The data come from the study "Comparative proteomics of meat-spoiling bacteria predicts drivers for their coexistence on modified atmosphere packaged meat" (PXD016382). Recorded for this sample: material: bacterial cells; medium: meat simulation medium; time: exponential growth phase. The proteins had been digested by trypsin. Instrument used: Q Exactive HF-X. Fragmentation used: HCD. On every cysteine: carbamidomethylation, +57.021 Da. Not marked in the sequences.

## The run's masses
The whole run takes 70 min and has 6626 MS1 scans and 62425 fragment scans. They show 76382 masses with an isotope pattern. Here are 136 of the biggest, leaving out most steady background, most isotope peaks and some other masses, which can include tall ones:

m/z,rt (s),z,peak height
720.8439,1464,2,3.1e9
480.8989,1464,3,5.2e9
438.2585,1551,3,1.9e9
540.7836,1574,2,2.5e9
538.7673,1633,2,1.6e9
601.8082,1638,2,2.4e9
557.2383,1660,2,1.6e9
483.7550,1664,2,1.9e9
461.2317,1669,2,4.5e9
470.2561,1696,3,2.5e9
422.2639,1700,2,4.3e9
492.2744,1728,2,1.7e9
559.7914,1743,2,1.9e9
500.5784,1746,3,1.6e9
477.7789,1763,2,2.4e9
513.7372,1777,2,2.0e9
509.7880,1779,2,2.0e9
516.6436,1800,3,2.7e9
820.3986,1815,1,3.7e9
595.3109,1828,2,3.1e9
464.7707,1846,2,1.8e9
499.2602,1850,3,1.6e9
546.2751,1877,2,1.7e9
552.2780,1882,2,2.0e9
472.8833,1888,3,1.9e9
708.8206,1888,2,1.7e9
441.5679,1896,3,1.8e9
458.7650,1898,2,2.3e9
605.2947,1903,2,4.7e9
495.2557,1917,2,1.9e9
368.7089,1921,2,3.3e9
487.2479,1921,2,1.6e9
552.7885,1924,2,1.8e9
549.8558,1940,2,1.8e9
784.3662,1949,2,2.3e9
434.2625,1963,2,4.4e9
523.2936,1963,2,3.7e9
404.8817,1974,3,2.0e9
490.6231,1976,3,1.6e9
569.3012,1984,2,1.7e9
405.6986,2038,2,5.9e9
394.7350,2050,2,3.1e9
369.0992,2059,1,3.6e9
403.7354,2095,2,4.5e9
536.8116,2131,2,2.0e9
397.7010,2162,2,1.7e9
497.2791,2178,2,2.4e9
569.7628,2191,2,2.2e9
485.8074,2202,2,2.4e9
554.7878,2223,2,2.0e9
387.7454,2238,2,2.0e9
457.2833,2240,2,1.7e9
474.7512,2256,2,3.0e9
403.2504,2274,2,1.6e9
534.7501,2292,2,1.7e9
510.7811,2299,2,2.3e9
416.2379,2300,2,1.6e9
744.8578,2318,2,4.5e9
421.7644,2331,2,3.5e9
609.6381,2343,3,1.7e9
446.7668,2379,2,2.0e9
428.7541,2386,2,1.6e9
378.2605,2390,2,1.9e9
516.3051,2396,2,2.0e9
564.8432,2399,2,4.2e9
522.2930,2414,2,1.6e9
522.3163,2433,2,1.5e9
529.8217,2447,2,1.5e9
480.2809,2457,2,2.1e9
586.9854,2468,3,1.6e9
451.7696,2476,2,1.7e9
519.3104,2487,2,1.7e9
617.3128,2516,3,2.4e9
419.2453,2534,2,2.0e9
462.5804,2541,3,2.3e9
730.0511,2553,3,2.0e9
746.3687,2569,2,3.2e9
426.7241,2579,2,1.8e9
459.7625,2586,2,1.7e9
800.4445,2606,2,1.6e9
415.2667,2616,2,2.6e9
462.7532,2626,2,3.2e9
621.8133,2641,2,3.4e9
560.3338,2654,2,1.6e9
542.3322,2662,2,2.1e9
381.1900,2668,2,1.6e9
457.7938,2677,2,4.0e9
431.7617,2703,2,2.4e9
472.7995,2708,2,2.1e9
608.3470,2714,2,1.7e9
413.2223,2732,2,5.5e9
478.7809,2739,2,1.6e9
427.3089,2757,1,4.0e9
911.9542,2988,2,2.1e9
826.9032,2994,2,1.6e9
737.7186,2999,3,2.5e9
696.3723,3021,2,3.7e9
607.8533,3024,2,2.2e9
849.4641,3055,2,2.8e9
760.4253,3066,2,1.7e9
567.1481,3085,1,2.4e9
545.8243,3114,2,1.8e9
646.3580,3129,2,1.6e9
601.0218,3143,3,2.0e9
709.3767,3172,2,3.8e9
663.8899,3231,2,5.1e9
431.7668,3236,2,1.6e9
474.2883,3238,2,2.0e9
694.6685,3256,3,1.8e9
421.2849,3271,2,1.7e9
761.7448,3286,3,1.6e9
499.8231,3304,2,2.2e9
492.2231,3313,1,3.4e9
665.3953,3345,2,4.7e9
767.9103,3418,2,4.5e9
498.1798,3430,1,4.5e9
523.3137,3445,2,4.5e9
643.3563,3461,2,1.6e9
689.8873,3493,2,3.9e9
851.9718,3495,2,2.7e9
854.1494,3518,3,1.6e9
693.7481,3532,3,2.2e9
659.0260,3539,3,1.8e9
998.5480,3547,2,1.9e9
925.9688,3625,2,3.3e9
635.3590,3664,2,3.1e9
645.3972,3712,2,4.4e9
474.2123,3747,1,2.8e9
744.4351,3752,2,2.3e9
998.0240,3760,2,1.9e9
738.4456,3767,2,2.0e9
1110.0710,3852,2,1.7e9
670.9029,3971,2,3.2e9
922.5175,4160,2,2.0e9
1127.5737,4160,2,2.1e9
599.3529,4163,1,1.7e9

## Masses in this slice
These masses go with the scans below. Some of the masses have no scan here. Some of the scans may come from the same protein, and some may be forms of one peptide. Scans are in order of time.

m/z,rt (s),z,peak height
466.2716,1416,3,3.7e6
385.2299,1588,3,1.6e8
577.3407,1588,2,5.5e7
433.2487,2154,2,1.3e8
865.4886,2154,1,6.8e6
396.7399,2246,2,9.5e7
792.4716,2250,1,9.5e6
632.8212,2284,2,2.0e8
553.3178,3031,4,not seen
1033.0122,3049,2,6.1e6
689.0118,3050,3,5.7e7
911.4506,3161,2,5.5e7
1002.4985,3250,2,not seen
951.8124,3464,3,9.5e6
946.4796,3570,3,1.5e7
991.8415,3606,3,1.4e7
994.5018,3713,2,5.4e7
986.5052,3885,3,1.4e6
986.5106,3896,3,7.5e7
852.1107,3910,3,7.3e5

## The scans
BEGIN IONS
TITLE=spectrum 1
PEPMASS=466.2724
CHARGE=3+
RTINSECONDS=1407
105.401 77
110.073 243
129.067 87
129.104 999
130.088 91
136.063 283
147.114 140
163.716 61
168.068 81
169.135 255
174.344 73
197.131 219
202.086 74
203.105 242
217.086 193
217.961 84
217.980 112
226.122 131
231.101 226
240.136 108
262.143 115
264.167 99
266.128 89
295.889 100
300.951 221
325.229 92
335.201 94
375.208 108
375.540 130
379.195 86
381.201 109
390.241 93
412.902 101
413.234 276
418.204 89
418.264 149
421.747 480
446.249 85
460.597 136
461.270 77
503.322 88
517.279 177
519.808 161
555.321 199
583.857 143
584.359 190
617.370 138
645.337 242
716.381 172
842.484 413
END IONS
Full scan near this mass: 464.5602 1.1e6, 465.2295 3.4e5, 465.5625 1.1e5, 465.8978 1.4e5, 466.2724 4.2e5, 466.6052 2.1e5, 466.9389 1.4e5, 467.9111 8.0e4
Peak annotations: {"147.114": "y1 +K", "262.143": "y2 +D", "390.241": "y3 +K", "503.322": "y4 +L", "617.370": "y5 +N", "842.484": "y7 +PQ", "421.747": "y7^2+", "519.808": "y9^2+ +PV", "583.857": "y10^2+ +K", "231.101": "b2 +TE", "555.321": "b5 +KPV", "129.104": "y1-H2O", "130.088": "y1-NH3", "413.234": "y7-NH3^2+", "203.105": "a2", "460.597": "precursor-NH3^3+", "325.229": "int(KPV)", "584.359": "y10^2+ 13C"}
Call: TEKPVPQNLKDK
Conf.: 99%

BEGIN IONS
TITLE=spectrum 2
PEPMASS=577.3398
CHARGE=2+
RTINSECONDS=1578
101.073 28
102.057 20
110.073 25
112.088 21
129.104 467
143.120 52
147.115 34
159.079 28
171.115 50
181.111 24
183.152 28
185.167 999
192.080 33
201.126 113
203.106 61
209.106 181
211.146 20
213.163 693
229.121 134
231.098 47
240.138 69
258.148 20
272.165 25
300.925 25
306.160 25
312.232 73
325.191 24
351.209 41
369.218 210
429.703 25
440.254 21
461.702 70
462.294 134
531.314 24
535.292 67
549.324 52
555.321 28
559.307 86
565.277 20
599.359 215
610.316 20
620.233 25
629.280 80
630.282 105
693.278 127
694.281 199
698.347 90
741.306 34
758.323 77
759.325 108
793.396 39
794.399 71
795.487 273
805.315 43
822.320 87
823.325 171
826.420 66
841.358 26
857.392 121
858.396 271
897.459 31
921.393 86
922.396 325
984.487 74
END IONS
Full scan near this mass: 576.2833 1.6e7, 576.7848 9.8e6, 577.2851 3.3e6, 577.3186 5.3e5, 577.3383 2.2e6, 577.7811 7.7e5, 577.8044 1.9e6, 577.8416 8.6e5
Relative to scan 1, this peptide measures about 243.13 Da lighter. The peaks in common include that scan's b2, b5 and y1. Shifted by that mass, divided by the ion's charge: scan 1's y7 to 599.359 (y5 here), y10^2+ to 462.294 (y8^2+ here).
Peak annotations: {"147.115": "y1 +K", "599.359": "y5", "795.487": "y7 +PV", "462.294": "y8^2+ +K", "231.098": "b2 +TE", "555.321": "b5 +KPV", "129.104": "y1-H2O", "203.106": "a2", "101.073": "Q immonium", "102.057": "E immonium"}
Call: TEKPVPQNLK
Conf.: 90%
Another precursor seems to contribute: VASAQYSATTR (2+), giving b2 171.115, b3 258.148, y5 535.292, y7 826.420, y8 897.459, y9 984.487

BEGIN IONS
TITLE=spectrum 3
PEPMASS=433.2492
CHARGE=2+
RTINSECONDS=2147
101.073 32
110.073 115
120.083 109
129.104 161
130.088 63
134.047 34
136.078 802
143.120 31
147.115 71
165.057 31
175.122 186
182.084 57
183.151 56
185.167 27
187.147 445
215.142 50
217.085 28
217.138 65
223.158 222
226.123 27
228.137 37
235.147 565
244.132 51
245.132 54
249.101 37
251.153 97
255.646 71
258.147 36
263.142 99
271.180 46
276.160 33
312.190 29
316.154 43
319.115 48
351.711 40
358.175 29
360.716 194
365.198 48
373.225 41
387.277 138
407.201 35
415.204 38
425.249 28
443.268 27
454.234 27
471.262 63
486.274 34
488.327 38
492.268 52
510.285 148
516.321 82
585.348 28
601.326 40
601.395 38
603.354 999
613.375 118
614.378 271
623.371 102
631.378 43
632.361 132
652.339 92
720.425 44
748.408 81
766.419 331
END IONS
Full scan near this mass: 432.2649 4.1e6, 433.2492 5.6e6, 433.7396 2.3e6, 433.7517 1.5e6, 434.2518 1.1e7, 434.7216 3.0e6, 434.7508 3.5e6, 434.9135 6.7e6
Peak annotations: {"175.122": "y1 +R", "387.277": "y3 +VL", "516.321": "y4 +E", "603.354": "y5 +S", "766.419": "y6 +Y", "263.142": "b2 +VY", "271.180": "y2-NH3", "585.348": "y5-H2O", "748.408": "y6-H2O", "245.132": "b2-H2O", "235.147": "a2", "217.085": "int(SE)", "316.154": "int(SEV)", "136.078": "Y immonium"}
Call: VYSEVLR
Conf.: 99%

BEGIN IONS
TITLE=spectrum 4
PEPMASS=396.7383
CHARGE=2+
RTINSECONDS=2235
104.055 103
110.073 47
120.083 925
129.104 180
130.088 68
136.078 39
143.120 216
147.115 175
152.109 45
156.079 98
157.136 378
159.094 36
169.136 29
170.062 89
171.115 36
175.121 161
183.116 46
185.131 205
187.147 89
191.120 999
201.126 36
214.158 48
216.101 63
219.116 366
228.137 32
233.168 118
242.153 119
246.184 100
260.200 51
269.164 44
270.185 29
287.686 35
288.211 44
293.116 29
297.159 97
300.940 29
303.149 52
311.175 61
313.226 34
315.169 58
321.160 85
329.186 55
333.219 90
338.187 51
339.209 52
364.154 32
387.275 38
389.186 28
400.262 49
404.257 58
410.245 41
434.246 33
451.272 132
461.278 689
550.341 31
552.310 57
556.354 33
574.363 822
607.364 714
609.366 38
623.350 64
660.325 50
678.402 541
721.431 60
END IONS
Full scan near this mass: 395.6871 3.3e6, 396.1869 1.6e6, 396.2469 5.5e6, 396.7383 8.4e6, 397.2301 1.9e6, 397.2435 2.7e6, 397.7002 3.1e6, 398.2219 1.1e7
Peak annotations: {"147.115": "y1 +K", "246.184": "y2 +V", "333.219": "y3 +S", "404.257": "y4 +A", "461.278": "y5 +G", "574.363": "y6 +I", "287.686": "y6^2+", "721.431": "y7 +F", "219.116": "b2 +AF", "129.104": "y1-H2O", "130.088": "y1-NH3", "556.354": "y6-H2O", "191.120": "a2", "143.120": "int(IG-CO)", "171.115": "int(IG)", "216.101": "int(GAS)", "242.153": "int(IGA)", "315.169": "int(GASV)", "329.186": "int(IGAS)", "120.083": "F immonium"}
Call: AFIGASVK
Conf.: 99%

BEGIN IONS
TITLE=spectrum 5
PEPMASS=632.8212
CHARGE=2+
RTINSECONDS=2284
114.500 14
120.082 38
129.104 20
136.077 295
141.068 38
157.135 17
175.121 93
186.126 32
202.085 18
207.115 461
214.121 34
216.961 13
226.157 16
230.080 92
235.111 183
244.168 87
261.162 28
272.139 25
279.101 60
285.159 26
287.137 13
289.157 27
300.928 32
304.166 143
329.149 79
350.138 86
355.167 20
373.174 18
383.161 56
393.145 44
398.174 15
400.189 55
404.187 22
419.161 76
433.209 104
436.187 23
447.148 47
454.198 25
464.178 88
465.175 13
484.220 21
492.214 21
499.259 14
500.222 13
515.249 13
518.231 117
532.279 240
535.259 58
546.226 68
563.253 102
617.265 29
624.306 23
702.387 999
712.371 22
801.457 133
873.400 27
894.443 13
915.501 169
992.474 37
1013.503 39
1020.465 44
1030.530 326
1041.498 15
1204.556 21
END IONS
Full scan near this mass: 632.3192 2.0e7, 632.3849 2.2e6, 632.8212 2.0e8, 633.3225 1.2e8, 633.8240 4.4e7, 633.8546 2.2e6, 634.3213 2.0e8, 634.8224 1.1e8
Peak annotations: {"175.121": "y1 +R", "304.166": "y2 +E", "433.209": "y3 +E", "532.279": "y4 +V", "702.387": "y6 +AV", "801.457": "y7 +V", "915.501": "y8 +N", "1030.530": "y9 +D", "235.111": "b2 +AY", "350.138": "b3 +D", "464.178": "b4 +N", "563.253": "b5 +V", "287.137": "y2-NH3", "515.249": "y4-NH3", "1013.503": "y9-NH3", "546.226": "b5-NH3", "617.265": "b6-NH3", "207.115": "a2", "436.187": "a4", "535.259": "a5", "624.306": "precursor-NH3^2+", "186.126": "int(NV-CO)", "202.085": "int(DN-CO)", "214.121": "int(NV)", "230.080": "int(DN)", "279.101": "int(YD)", "285.159": "int(NVA)", "329.149": "int(DNV)", "393.145": "int(YDN)", "400.189": "int(DNVA)", "492.214": "int(YDNV)", "136.077": "Y immonium"}
Call: AYDNVAVVEER
Conf.: 99%

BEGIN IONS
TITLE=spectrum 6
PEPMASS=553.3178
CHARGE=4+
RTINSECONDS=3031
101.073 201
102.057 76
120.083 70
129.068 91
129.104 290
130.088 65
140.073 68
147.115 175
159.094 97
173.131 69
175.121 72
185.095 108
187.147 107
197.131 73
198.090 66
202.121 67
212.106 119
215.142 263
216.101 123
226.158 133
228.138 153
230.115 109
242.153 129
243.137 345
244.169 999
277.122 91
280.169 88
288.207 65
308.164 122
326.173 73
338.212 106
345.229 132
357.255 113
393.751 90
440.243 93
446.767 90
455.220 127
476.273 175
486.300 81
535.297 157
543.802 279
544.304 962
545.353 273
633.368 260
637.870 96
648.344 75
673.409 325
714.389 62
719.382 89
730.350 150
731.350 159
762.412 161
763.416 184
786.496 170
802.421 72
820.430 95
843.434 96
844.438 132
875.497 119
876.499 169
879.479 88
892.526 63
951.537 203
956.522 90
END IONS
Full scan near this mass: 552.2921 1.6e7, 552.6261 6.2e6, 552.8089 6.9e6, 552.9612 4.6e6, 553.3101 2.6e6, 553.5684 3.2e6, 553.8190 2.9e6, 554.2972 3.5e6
Peak annotations: {"147.115": "y1 +K", "951.537": "y8", "476.273": "y8^2+", "648.344": "b6", "719.382": "b7 +A", "820.430": "b8 +T", "129.104": "y1-H2O", "130.088": "y1-NH3", "637.870": "y11-NH3^2+", "802.421": "b8-H2O", "101.073": "Q immonium", "102.057": "E immonium"}
Call: KGEYLGATVQVIPHITNEIK
Conf.: 90%

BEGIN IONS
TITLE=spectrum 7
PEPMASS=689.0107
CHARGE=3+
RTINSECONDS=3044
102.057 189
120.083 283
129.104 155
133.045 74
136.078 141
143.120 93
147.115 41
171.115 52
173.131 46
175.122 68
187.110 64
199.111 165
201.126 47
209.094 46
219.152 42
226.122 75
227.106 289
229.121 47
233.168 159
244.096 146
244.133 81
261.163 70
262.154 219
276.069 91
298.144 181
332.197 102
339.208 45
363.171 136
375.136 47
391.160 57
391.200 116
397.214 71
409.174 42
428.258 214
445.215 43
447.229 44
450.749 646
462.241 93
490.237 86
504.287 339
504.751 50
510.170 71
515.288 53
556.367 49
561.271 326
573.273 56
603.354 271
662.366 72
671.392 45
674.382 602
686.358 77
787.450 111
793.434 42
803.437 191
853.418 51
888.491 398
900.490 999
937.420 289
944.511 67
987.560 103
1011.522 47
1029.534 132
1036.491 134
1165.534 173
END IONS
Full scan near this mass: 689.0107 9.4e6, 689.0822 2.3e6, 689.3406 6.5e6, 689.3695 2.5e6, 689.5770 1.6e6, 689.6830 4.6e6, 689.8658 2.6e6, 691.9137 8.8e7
Peak annotations: {"175.122": "y1 +R", "262.154": "y2 +S", "391.200": "y3 +E", "504.287": "y4 +I", "603.354": "y5 +V", "803.437": "y7 +EA", "900.490": "y8 +P", "450.749": "y8^2+", "1029.534": "y9 +E", "244.133": "b2 +DK", "428.258": "b4 +LA", "515.288": "b5 +S", "662.366": "b6 +F", "937.420": "b8 +CD", "1036.491": "b9 +V", "1165.534": "b10 +E", "1011.522": "y9-H2O", "226.122": "b2-H2O", "227.106": "b2-NH3", "339.208": "b3-H2O", "143.120": "int(AV-CO)", "171.115": "int(AV)", "201.126": "int(VE-CO)", "229.121": "int(VE)", "276.069": "int(CD)", "298.144": "int(PEA)", "375.136": "int(CDV)", "397.214": "int(PEAV)", "510.170": "int(SFCD)", "102.057": "E immonium", "120.083": "F immonium", "133.045": "C(cam) immonium"}
Call: DKLASFCDVEPEAVIESR
Conf.: 99%

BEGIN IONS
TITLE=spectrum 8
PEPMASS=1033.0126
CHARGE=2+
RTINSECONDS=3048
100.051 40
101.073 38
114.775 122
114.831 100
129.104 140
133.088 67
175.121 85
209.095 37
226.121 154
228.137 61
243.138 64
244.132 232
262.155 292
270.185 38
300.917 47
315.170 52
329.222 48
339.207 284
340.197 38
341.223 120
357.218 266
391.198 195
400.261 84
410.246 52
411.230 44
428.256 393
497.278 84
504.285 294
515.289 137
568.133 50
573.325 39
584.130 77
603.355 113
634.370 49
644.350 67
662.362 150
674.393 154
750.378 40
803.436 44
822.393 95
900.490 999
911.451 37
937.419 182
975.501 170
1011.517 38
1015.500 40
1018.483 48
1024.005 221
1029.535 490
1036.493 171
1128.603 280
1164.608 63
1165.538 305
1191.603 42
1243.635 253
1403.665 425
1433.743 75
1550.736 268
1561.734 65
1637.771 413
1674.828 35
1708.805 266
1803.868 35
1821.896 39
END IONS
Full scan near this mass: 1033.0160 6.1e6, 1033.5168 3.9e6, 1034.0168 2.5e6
The same neutral mass as scan 7, at another charge and at about the same time. Shared peaks include that scan's y1, y2, y3, y4, y5, y7, y8 and y9.
Peak annotations: {"175.121": "y1 +R", "262.155": "y2 +S", "391.198": "y3 +E", "504.285": "y4 +I", "603.355": "y5 +V", "674.393": "y6 +A", "803.436": "y7 +E", "900.490": "y8 +P", "1029.535": "y9 +E", "1128.603": "y10 +V", "1243.635": "y11 +D", "1403.665": "y12 +C", "1550.736": "y13 +F", "1637.771": "y14 +S", "1708.805": "y15 +A", "1821.896": "y16 +L", "911.451": "y16^2+", "975.501": "y17^2+ +K", "244.132": "b2 +DK", "357.218": "b3 +L", "428.256": "b4 +A", "515.289": "b5 +S", "662.362": "b6 +F", "822.393": "b7 +C", "937.419": "b8 +D", "1036.493": "b9 +V", "1165.538": "b10 +E", "1561.734": "b14", "1674.828": "b15 +I", "1803.868": "b16 +E", "1011.517": "y9-H2O", "226.121": "b2-H2O", "339.207": "b3-H2O", "410.246": "b4-H2O", "411.230": "b4-NH3", "497.278": "b5-H2O", "644.350": "b6-H2O", "1018.483": "b9-H2O", "329.222": "a3", "400.261": "a4", "1024.005": "precursor-H2O^2+", "243.138": "int(IE)"}
Call: DKLASFCDVEPEAVIESR
Conf.: 99%

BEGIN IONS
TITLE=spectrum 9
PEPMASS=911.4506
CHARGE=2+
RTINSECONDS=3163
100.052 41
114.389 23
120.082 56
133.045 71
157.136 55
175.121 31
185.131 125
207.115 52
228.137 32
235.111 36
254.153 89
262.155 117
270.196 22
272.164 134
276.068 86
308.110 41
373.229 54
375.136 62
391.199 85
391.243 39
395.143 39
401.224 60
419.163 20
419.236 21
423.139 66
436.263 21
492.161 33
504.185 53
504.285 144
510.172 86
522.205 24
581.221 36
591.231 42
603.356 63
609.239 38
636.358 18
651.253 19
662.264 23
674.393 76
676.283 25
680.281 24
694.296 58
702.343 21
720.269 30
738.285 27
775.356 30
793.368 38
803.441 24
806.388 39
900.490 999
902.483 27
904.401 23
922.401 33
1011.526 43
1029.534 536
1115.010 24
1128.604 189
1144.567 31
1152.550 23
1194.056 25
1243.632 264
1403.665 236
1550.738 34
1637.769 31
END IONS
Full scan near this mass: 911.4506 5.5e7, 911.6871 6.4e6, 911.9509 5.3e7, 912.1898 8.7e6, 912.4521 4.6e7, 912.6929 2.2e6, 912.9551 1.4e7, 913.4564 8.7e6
Compared with scan 7, the neutral mass is about 243.12 Da lighter. Shared peaks include scan 7's y1, y2, y3, y4, y5, y7, y8 and y9. Moved by the same mass: that scan's b4 to 185.131 (b2 here), b5 to 272.164 (b3 here), b6 to 419.236 (b4 here), b8 to 694.296 (b6 here), b9 to 793.368 (b7 here).
Peak annotations: {"175.121": "y1 +R", "262.155": "y2 +S", "391.199": "y3 +E", "504.285": "y4 +I", "603.356": "y5 +V", "674.393": "y6 +A", "803.441": "y7 +E", "900.490": "y8 +P", "1029.534": "y9 +E", "1128.604": "y10 +V", "1243.632": "y11 +D", "1403.665": "y12 +C", "702.343": "y12^2+", "1550.738": "y13 +F", "1637.769": "y14 +S", "185.131": "b2 +LA", "272.164": "b3 +S", "419.236": "b4 +F", "694.296": "b6 +CD", "793.368": "b7 +V", "1011.526": "y9-H2O", "254.153": "b3-H2O", "401.224": "b4-H2O", "676.283": "b6-H2O", "775.356": "b7-H2O", "904.401": "b8-H2O", "157.136": "a2", "207.115": "int(SF-CO)", "235.111": "int(SF)", "276.068": "int(CD)", "308.110": "int(FC)", "375.136": "int(CDV)", "395.143": "int(SFC)", "423.139": "int(FCD)", "504.185": "int(CDVE)", "510.172": "int(SFCD)", "522.205": "int(FCDV)", "120.082": "F immonium", "133.045": "C(cam) immonium"}
Call: LASFCDVEPEAVIESR
Conf.: 99%

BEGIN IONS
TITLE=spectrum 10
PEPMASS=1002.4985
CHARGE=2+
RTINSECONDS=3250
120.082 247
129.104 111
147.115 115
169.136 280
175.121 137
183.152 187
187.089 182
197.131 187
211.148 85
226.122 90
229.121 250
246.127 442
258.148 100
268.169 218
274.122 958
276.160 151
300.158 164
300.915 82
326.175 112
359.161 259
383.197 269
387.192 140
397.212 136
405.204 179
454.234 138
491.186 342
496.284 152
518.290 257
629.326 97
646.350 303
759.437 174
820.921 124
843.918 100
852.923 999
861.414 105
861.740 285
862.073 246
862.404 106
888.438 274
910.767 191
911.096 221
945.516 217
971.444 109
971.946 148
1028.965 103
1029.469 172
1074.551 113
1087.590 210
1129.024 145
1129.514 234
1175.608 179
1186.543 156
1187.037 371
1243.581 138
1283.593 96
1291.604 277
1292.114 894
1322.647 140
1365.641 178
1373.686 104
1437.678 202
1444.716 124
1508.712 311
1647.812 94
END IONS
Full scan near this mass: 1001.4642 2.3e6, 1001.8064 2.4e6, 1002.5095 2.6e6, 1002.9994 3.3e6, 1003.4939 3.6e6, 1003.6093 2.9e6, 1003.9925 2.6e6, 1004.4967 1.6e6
Peak annotations: {"147.115": "y1 +K", "276.160": "y2 +E", "405.204": "y3 +E", "518.290": "y4 +L", "646.350": "y5 +Q", "759.437": "y6 +I", "945.516": "y7 +W", "1175.608": "y9 +TE", "1322.647": "y10 +M[Oxidation]", "1437.678": "y11 +D", "1508.712": "y12 +A", "852.923": "y14^2+ +PV", "888.438": "y15^2+ +A", "229.121": "b2 +ID", "300.158": "b3 +A", "397.212": "b4 +P", "496.284": "b5 +V", "129.104": "y1-H2O", "258.148": "y2-H2O", "387.192": "y3-H2O", "629.326": "y5-NH3", "1373.686": "y11-CH4SO", "1444.716": "y12-CH4SO", "820.921": "y14-CH4SO^2+", "843.918": "y14-H2O^2+", "268.169": "int(APV)", "383.197": "int(DAPV)"}
Call: IDAPVADM[Oxidation]TEWIQLEEK
Conf.: 99%

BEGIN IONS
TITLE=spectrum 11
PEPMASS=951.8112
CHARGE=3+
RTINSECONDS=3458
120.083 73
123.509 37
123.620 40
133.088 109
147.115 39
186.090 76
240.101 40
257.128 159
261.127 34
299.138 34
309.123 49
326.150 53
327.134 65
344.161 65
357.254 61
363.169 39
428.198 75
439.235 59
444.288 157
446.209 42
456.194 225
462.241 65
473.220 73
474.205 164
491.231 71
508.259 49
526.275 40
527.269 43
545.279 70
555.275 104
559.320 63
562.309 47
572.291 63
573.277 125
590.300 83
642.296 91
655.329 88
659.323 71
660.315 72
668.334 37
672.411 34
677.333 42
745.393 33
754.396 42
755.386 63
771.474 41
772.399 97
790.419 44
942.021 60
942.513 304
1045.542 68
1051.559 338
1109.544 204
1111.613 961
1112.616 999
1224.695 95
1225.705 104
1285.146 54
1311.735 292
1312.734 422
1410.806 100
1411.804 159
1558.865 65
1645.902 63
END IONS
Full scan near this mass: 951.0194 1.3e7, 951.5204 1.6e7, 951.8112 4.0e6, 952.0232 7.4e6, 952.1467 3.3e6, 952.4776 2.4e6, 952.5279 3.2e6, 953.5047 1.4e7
Peak annotations: {"147.115": "y1 +K", "1109.544": "y10", "555.275": "y10^2+"}
Call: ADVGSENVMYIHTTLIPYLNAAGEM[Oxidation]K
Conf.: 55%

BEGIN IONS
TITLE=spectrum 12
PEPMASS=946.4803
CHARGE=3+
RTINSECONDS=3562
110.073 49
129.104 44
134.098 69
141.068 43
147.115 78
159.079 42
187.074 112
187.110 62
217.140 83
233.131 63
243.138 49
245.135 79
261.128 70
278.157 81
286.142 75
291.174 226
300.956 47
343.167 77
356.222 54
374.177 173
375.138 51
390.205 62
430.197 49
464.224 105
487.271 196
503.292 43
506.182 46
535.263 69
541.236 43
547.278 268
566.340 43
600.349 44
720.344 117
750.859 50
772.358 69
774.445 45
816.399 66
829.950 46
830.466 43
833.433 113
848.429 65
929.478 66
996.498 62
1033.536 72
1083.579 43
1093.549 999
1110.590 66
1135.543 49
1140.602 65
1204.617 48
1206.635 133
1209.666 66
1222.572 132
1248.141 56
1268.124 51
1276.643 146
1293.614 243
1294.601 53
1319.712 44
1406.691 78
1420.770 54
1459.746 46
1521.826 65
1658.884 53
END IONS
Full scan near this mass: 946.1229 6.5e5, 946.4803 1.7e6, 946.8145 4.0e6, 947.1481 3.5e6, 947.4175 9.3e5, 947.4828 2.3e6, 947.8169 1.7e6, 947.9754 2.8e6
Peak annotations: {"147.115": "y1 +K", "278.157": "y2 +M", "464.224": "y4 +GE", "535.263": "y5 +A", "720.344": "y7 +NA", "833.433": "y8 +L", "996.498": "y9 +Y", "1093.549": "y10 +P", "547.278": "y10^2+", "1206.635": "y11 +I", "1319.712": "y12 +L", "1420.770": "y13 +T", "1521.826": "y14 +T", "1658.884": "y15 +H", "829.950": "y15^2+", "1033.536": "y18^2+ +MYI", "1204.617": "y21^2+ +ENV", "1248.141": "y22^2+ +S", "1276.643": "y23^2+ +G", "187.074": "b2 +AD", "286.142": "b3 +V", "343.167": "b4 +G", "430.197": "b5 +S", "772.358": "b8 +ENV", "816.399": "b15^2+", "129.104": "y1-H2O", "261.128": "y2-NH3", "1268.124": "y23-NH3^2+", "541.236": "b6-H2O", "750.859": "b14-H2O^2+", "159.079": "a2", "110.073": "H immonium"}
Call: ADVGSENVMYIHTTLIPYLNAAGEMK
Conf.: 99%

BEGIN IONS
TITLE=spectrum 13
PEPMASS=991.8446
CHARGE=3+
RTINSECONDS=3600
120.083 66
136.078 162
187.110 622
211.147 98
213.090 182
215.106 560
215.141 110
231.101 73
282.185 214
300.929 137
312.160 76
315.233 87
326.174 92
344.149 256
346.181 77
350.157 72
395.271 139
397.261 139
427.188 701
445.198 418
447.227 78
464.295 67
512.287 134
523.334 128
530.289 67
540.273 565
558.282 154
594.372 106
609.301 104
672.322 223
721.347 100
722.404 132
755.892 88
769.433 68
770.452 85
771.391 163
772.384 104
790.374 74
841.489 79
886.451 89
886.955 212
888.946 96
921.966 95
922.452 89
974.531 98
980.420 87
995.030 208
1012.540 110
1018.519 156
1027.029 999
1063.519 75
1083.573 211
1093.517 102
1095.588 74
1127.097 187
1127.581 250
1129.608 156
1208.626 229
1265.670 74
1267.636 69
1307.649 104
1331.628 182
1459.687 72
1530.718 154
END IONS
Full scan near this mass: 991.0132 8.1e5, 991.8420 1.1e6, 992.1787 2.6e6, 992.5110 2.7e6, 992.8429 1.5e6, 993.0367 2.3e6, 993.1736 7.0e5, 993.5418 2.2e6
Peak annotations: {"397.261": "y3 +HLK", "512.287": "y4 +D", "672.322": "y5 +C", "771.391": "y6 +V", "1012.540": "y8 +QI", "1127.581": "y9 +D", "1331.628": "y11 +GM[Oxidation]", "1459.687": "y12 +Q", "1530.718": "y13 +A", "921.966": "y16^2+ +ALQ", "1027.029": "y18^2+ +PL", "1083.573": "y19^2+ +I", "1127.097": "y20^2+ +S", "1208.626": "y21^2+ +Y", "215.106": "b2 +DV", "344.149": "b3 +E", "445.198": "b4 +T", "558.282": "b5 +L", "721.347": "b6 +Y", "1018.519": "b9 +SIP", "995.030": "y18-CH4SO^2+", "427.188": "b4-H2O", "540.273": "b5-H2O", "790.374": "b7-H2O", "187.110": "a2", "530.289": "a5", "211.147": "int(IP)", "213.090": "int(ET-H2O)", "215.141": "int(TL)", "231.101": "int(ET)", "282.185": "int(PLA)", "395.271": "int(IPLA)", "523.334": "int(PLALQ)", "594.372": "int(PLALQA)", "136.078": "Y immonium"}
Call: DVETLYSIPLALQAQGM[Oxidation]DQIVCDHLK
Conf.: 99%

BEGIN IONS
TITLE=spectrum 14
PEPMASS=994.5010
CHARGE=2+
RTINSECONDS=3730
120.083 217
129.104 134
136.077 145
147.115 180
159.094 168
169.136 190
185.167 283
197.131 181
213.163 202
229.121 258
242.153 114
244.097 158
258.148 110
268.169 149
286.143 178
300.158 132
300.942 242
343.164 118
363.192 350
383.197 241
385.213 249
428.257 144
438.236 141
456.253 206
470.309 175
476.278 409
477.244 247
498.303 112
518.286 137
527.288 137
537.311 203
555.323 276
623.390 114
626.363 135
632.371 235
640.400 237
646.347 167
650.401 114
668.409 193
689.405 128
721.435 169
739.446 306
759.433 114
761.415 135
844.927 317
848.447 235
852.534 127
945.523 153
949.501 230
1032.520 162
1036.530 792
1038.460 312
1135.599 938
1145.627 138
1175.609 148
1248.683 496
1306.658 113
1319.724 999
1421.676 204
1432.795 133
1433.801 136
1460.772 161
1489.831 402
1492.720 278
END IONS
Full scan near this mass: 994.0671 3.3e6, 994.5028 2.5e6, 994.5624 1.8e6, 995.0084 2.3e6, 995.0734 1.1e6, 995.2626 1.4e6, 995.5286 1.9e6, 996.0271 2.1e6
Compared with scan 10, the neutral mass is about 16.00 Da lighter. Shared peaks include scan 10's b2, b3, y1, y4, y5, y6, y7 and y9. Moved by the same mass, divided by the ion's charge: that scan's y10 to 1306.658, y11 to 1421.676, y12 to 1492.720, y14^2+ to 844.927.
Peak annotations: {"147.115": "y1 +K", "518.286": "y4 +LEE", "646.347": "y5 +Q", "759.433": "y6 +I", "945.523": "y7 +W", "1175.609": "y9 +TE", "1306.658": "y10 +M", "1421.676": "y11 +D", "1492.720": "y12 +A", "844.927": "y14^2+ +PV", "229.121": "b2 +ID", "300.158": "b3 +A", "129.104": "y1-H2O", "258.148": "y2-H2O", "159.094": "W immonium"}
Call: IDAPVADMTEWIQLEEK
Conf.: 99%

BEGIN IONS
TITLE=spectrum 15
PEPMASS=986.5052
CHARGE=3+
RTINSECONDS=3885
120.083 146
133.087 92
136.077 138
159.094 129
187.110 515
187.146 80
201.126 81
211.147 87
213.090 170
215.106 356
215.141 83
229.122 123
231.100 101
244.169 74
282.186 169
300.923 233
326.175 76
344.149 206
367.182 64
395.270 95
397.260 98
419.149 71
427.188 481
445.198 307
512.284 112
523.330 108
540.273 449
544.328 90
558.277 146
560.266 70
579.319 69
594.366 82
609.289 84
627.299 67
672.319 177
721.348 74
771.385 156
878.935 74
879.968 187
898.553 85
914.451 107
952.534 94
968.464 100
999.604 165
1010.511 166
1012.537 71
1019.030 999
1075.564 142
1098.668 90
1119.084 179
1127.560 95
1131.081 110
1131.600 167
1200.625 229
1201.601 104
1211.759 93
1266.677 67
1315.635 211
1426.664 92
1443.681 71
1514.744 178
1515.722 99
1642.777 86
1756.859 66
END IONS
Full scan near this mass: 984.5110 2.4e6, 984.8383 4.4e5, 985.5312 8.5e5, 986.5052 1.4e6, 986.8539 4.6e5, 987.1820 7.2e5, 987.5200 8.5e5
Compared with scan 13, the neutral mass is about 16.02 Da lighter. The peaks in common include that scan's b5, b6, y3, y4, y5, y6, y8 and y9. Moved by the same mass, divided by the ion's charge: scan 13's y11 to 1315.635, y12 to 1443.681, y18^2+ to 1019.030, y19^2+ to 1075.564, y20^2+ to 1119.084.
Peak annotations: {"397.260": "y3 +HLK", "512.284": "y4 +D", "672.319": "y5 +C", "771.385": "y6 +V", "1012.537": "y8 +QI", "1127.560": "y9 +D", "1315.635": "y11 +GM", "1443.681": "y12 +Q", "1514.744": "y13 +A", "1642.777": "y14 +Q", "1019.030": "y18^2+", "1075.564": "y19^2+ +I", "1119.084": "y20^2+ +S", "1200.625": "y21^2+ +Y", "215.106": "b2 +DV", "344.149": "b3 +E", "445.198": "b4 +T", "558.277": "b5 +L", "721.348": "b6 +Y", "1131.600": "b10", "1426.664": "y12-NH3", "1010.511": "y18-NH3^2+", "427.188": "b4-H2O", "540.273": "b5-H2O", "187.110": "a2", "187.146": "int(TL-CO)", "201.126": "int(SI)", "211.147": "int(IP)", "213.090": "int(ET-H2O)", "215.141": "int(TL)", "229.122": "int(VE)", "231.100": "int(ET)", "282.186": "int(PLA)", "395.270": "int(IPLA)", "523.330": "int(PLALQ)", "594.366": "int(PLALQA)", "136.077": "Y immonium"}
Call: DVETLYSIPLALQAQGMDQIVCDHLK
Conf.: 90%

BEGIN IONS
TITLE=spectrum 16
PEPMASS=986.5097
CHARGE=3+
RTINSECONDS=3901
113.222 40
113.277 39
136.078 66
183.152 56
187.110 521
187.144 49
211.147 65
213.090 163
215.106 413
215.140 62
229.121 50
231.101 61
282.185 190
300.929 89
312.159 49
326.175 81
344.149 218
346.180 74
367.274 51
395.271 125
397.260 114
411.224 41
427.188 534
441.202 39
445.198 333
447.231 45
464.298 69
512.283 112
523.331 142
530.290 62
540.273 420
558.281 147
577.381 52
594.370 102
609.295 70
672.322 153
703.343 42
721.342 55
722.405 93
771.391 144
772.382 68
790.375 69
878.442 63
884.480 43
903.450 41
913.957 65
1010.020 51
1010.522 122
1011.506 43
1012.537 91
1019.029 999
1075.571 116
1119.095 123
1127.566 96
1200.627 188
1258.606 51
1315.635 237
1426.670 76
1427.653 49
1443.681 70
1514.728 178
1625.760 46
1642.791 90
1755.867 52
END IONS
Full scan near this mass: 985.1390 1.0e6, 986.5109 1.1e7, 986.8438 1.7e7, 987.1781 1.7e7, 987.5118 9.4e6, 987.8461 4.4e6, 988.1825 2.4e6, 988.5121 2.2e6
The same precursor as scan 15 and at about the same time. Shared peaks include scan 15's y11, y12, y13, y14, y18^2+, y19^2+, y20^2+ and y21^2+.
Peak annotations: {"397.260": "y3 +HLK", "512.283": "y4 +D", "672.322": "y5 +C", "771.391": "y6 +V", "884.480": "y7 +I", "1012.537": "y8 +Q", "1127.566": "y9 +D", "1258.606": "y10 +M", "1315.635": "y11 +G", "1443.681": "y12 +Q", "1514.728": "y13 +A", "1642.791": "y14 +Q", "1755.867": "y15 +L", "878.442": "y15^2+", "913.957": "y16^2+ +A", "1019.029": "y18^2+ +PL", "1075.571": "y19^2+ +I", "1119.095": "y20^2+ +S", "1200.627": "y21^2+ +Y", "215.106": "b2 +DV", "344.149": "b3 +E", "445.198": "b4 +T", "558.281": "b5 +L", "721.342": "b6 +Y", "1426.670": "y12-NH3", "1625.760": "y14-NH3", "1010.020": "y18-H2O^2+", "1010.522": "y18-NH3^2+", "427.188": "b4-H2O", "540.273": "b5-H2O", "703.343": "b6-H2O", "790.375": "b7-H2O", "903.450": "b8-H2O", "187.110": "a2", "530.290": "a5", "183.152": "int(IP-CO)", "187.144": "int(TL-CO)", "211.147": "int(IP)", "213.090": "int(ET-H2O)", "215.140": "int(TL)", "229.121": "int(VE)", "231.101": "int(ET)", "282.185": "int(PLA)", "395.271": "int(IPLA)", "523.331": "int(PLALQ)", "594.370": "int(PLALQA)", "136.078": "Y immonium"}
Call: DVETLYSIPLALQAQGMDQIVCDHLK
Conf.: 99%

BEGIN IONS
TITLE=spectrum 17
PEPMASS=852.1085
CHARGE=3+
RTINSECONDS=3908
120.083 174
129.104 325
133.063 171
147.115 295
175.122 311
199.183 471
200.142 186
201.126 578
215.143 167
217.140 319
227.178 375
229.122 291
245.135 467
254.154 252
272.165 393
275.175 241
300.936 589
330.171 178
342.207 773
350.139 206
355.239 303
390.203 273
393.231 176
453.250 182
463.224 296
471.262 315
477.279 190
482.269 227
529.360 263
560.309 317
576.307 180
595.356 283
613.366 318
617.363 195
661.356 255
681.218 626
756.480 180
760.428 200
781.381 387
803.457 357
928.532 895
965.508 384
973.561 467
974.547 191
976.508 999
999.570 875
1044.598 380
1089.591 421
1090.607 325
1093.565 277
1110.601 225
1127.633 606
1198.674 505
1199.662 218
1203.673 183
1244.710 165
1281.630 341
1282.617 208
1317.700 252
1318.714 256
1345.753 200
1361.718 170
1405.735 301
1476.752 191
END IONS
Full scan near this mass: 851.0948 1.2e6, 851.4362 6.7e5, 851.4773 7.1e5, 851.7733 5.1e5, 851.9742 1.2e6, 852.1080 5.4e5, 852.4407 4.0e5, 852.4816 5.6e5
Peak annotations: {"175.122": "y1 +R", "393.231": "y3 +FA", "781.381": "y6 +CVE", "965.508": "y8 +LA", "1093.565": "y9 +Q", "1281.630": "y11 +GM", "471.262": "b4", "453.250": "b4-H2O", "120.083": "F immonium"}
Call: ENKVPFLGICLGMQLACVEFAR via the M+2 peak
Conf.: 60%
Lower-ranked matches: EN[Deamidated]KVPFLGICLGMQLACVEFAR via the M+1 peak (prob. 30%)
Either deamidation, or the instrument picked a heavier isotope.

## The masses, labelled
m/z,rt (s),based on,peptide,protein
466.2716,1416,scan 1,TEKPVPQNLKDK,pyrG
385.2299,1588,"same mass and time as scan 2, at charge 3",TEKPVPQNLK,pyrG
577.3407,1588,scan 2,TEKPVPQNLK,pyrG
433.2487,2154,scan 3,VYSEVLR,pyrG
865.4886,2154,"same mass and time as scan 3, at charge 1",VYSEVLR,pyrG
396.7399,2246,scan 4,AFIGASVK,pyrG
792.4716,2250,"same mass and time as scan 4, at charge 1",AFIGASVK,pyrG
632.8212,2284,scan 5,AYDNVAVVEER,pyrG
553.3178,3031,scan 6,KGEYLGATVQVIPHITNEIK,pyrG
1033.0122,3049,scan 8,DKLASFCDVEPEAVIESR,pyrG
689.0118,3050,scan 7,DKLASFCDVEPEAVIESR,pyrG
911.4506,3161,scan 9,LASFCDVEPEAVIESR,pyrG
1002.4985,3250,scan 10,IDAPVADM[Oxidation]TEWIQLEEK,pyrG
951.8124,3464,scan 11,ADVGSENVMYIHTTLIPYLNAAGEM[Oxidation]K (uncertain),"pyrG, if the peptide is right"
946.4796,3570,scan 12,ADVGSENVMYIHTTLIPYLNAAGEMK,pyrG
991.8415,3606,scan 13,DVETLYSIPLALQAQGM[Oxidation]DQIVCDHLK,pyrG
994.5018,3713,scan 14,IDAPVADMTEWIQLEEK,pyrG
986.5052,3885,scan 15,DVETLYSIPLALQAQGMDQIVCDHLK,pyrG
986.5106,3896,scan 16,DVETLYSIPLALQAQGMDQIVCDHLK,pyrG
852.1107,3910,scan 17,ENKVPFLGICLGMQLACVEFAR via the M+2 peak (uncertain),pyrG

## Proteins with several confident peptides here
- Scans 1, 2, 3, 4, 5, 6, 7, 8, 9, 10, 12, 13, 14, 15, 16 and 17: 12 peptides of CTP synthase (pyrG, A0AAW9JQY5). These scans cover residues 94-100, 104-123, 163-188, 213-283, 372-393, 449-459 and 524-531 of its 531 residues. Scan 11 may belong here too.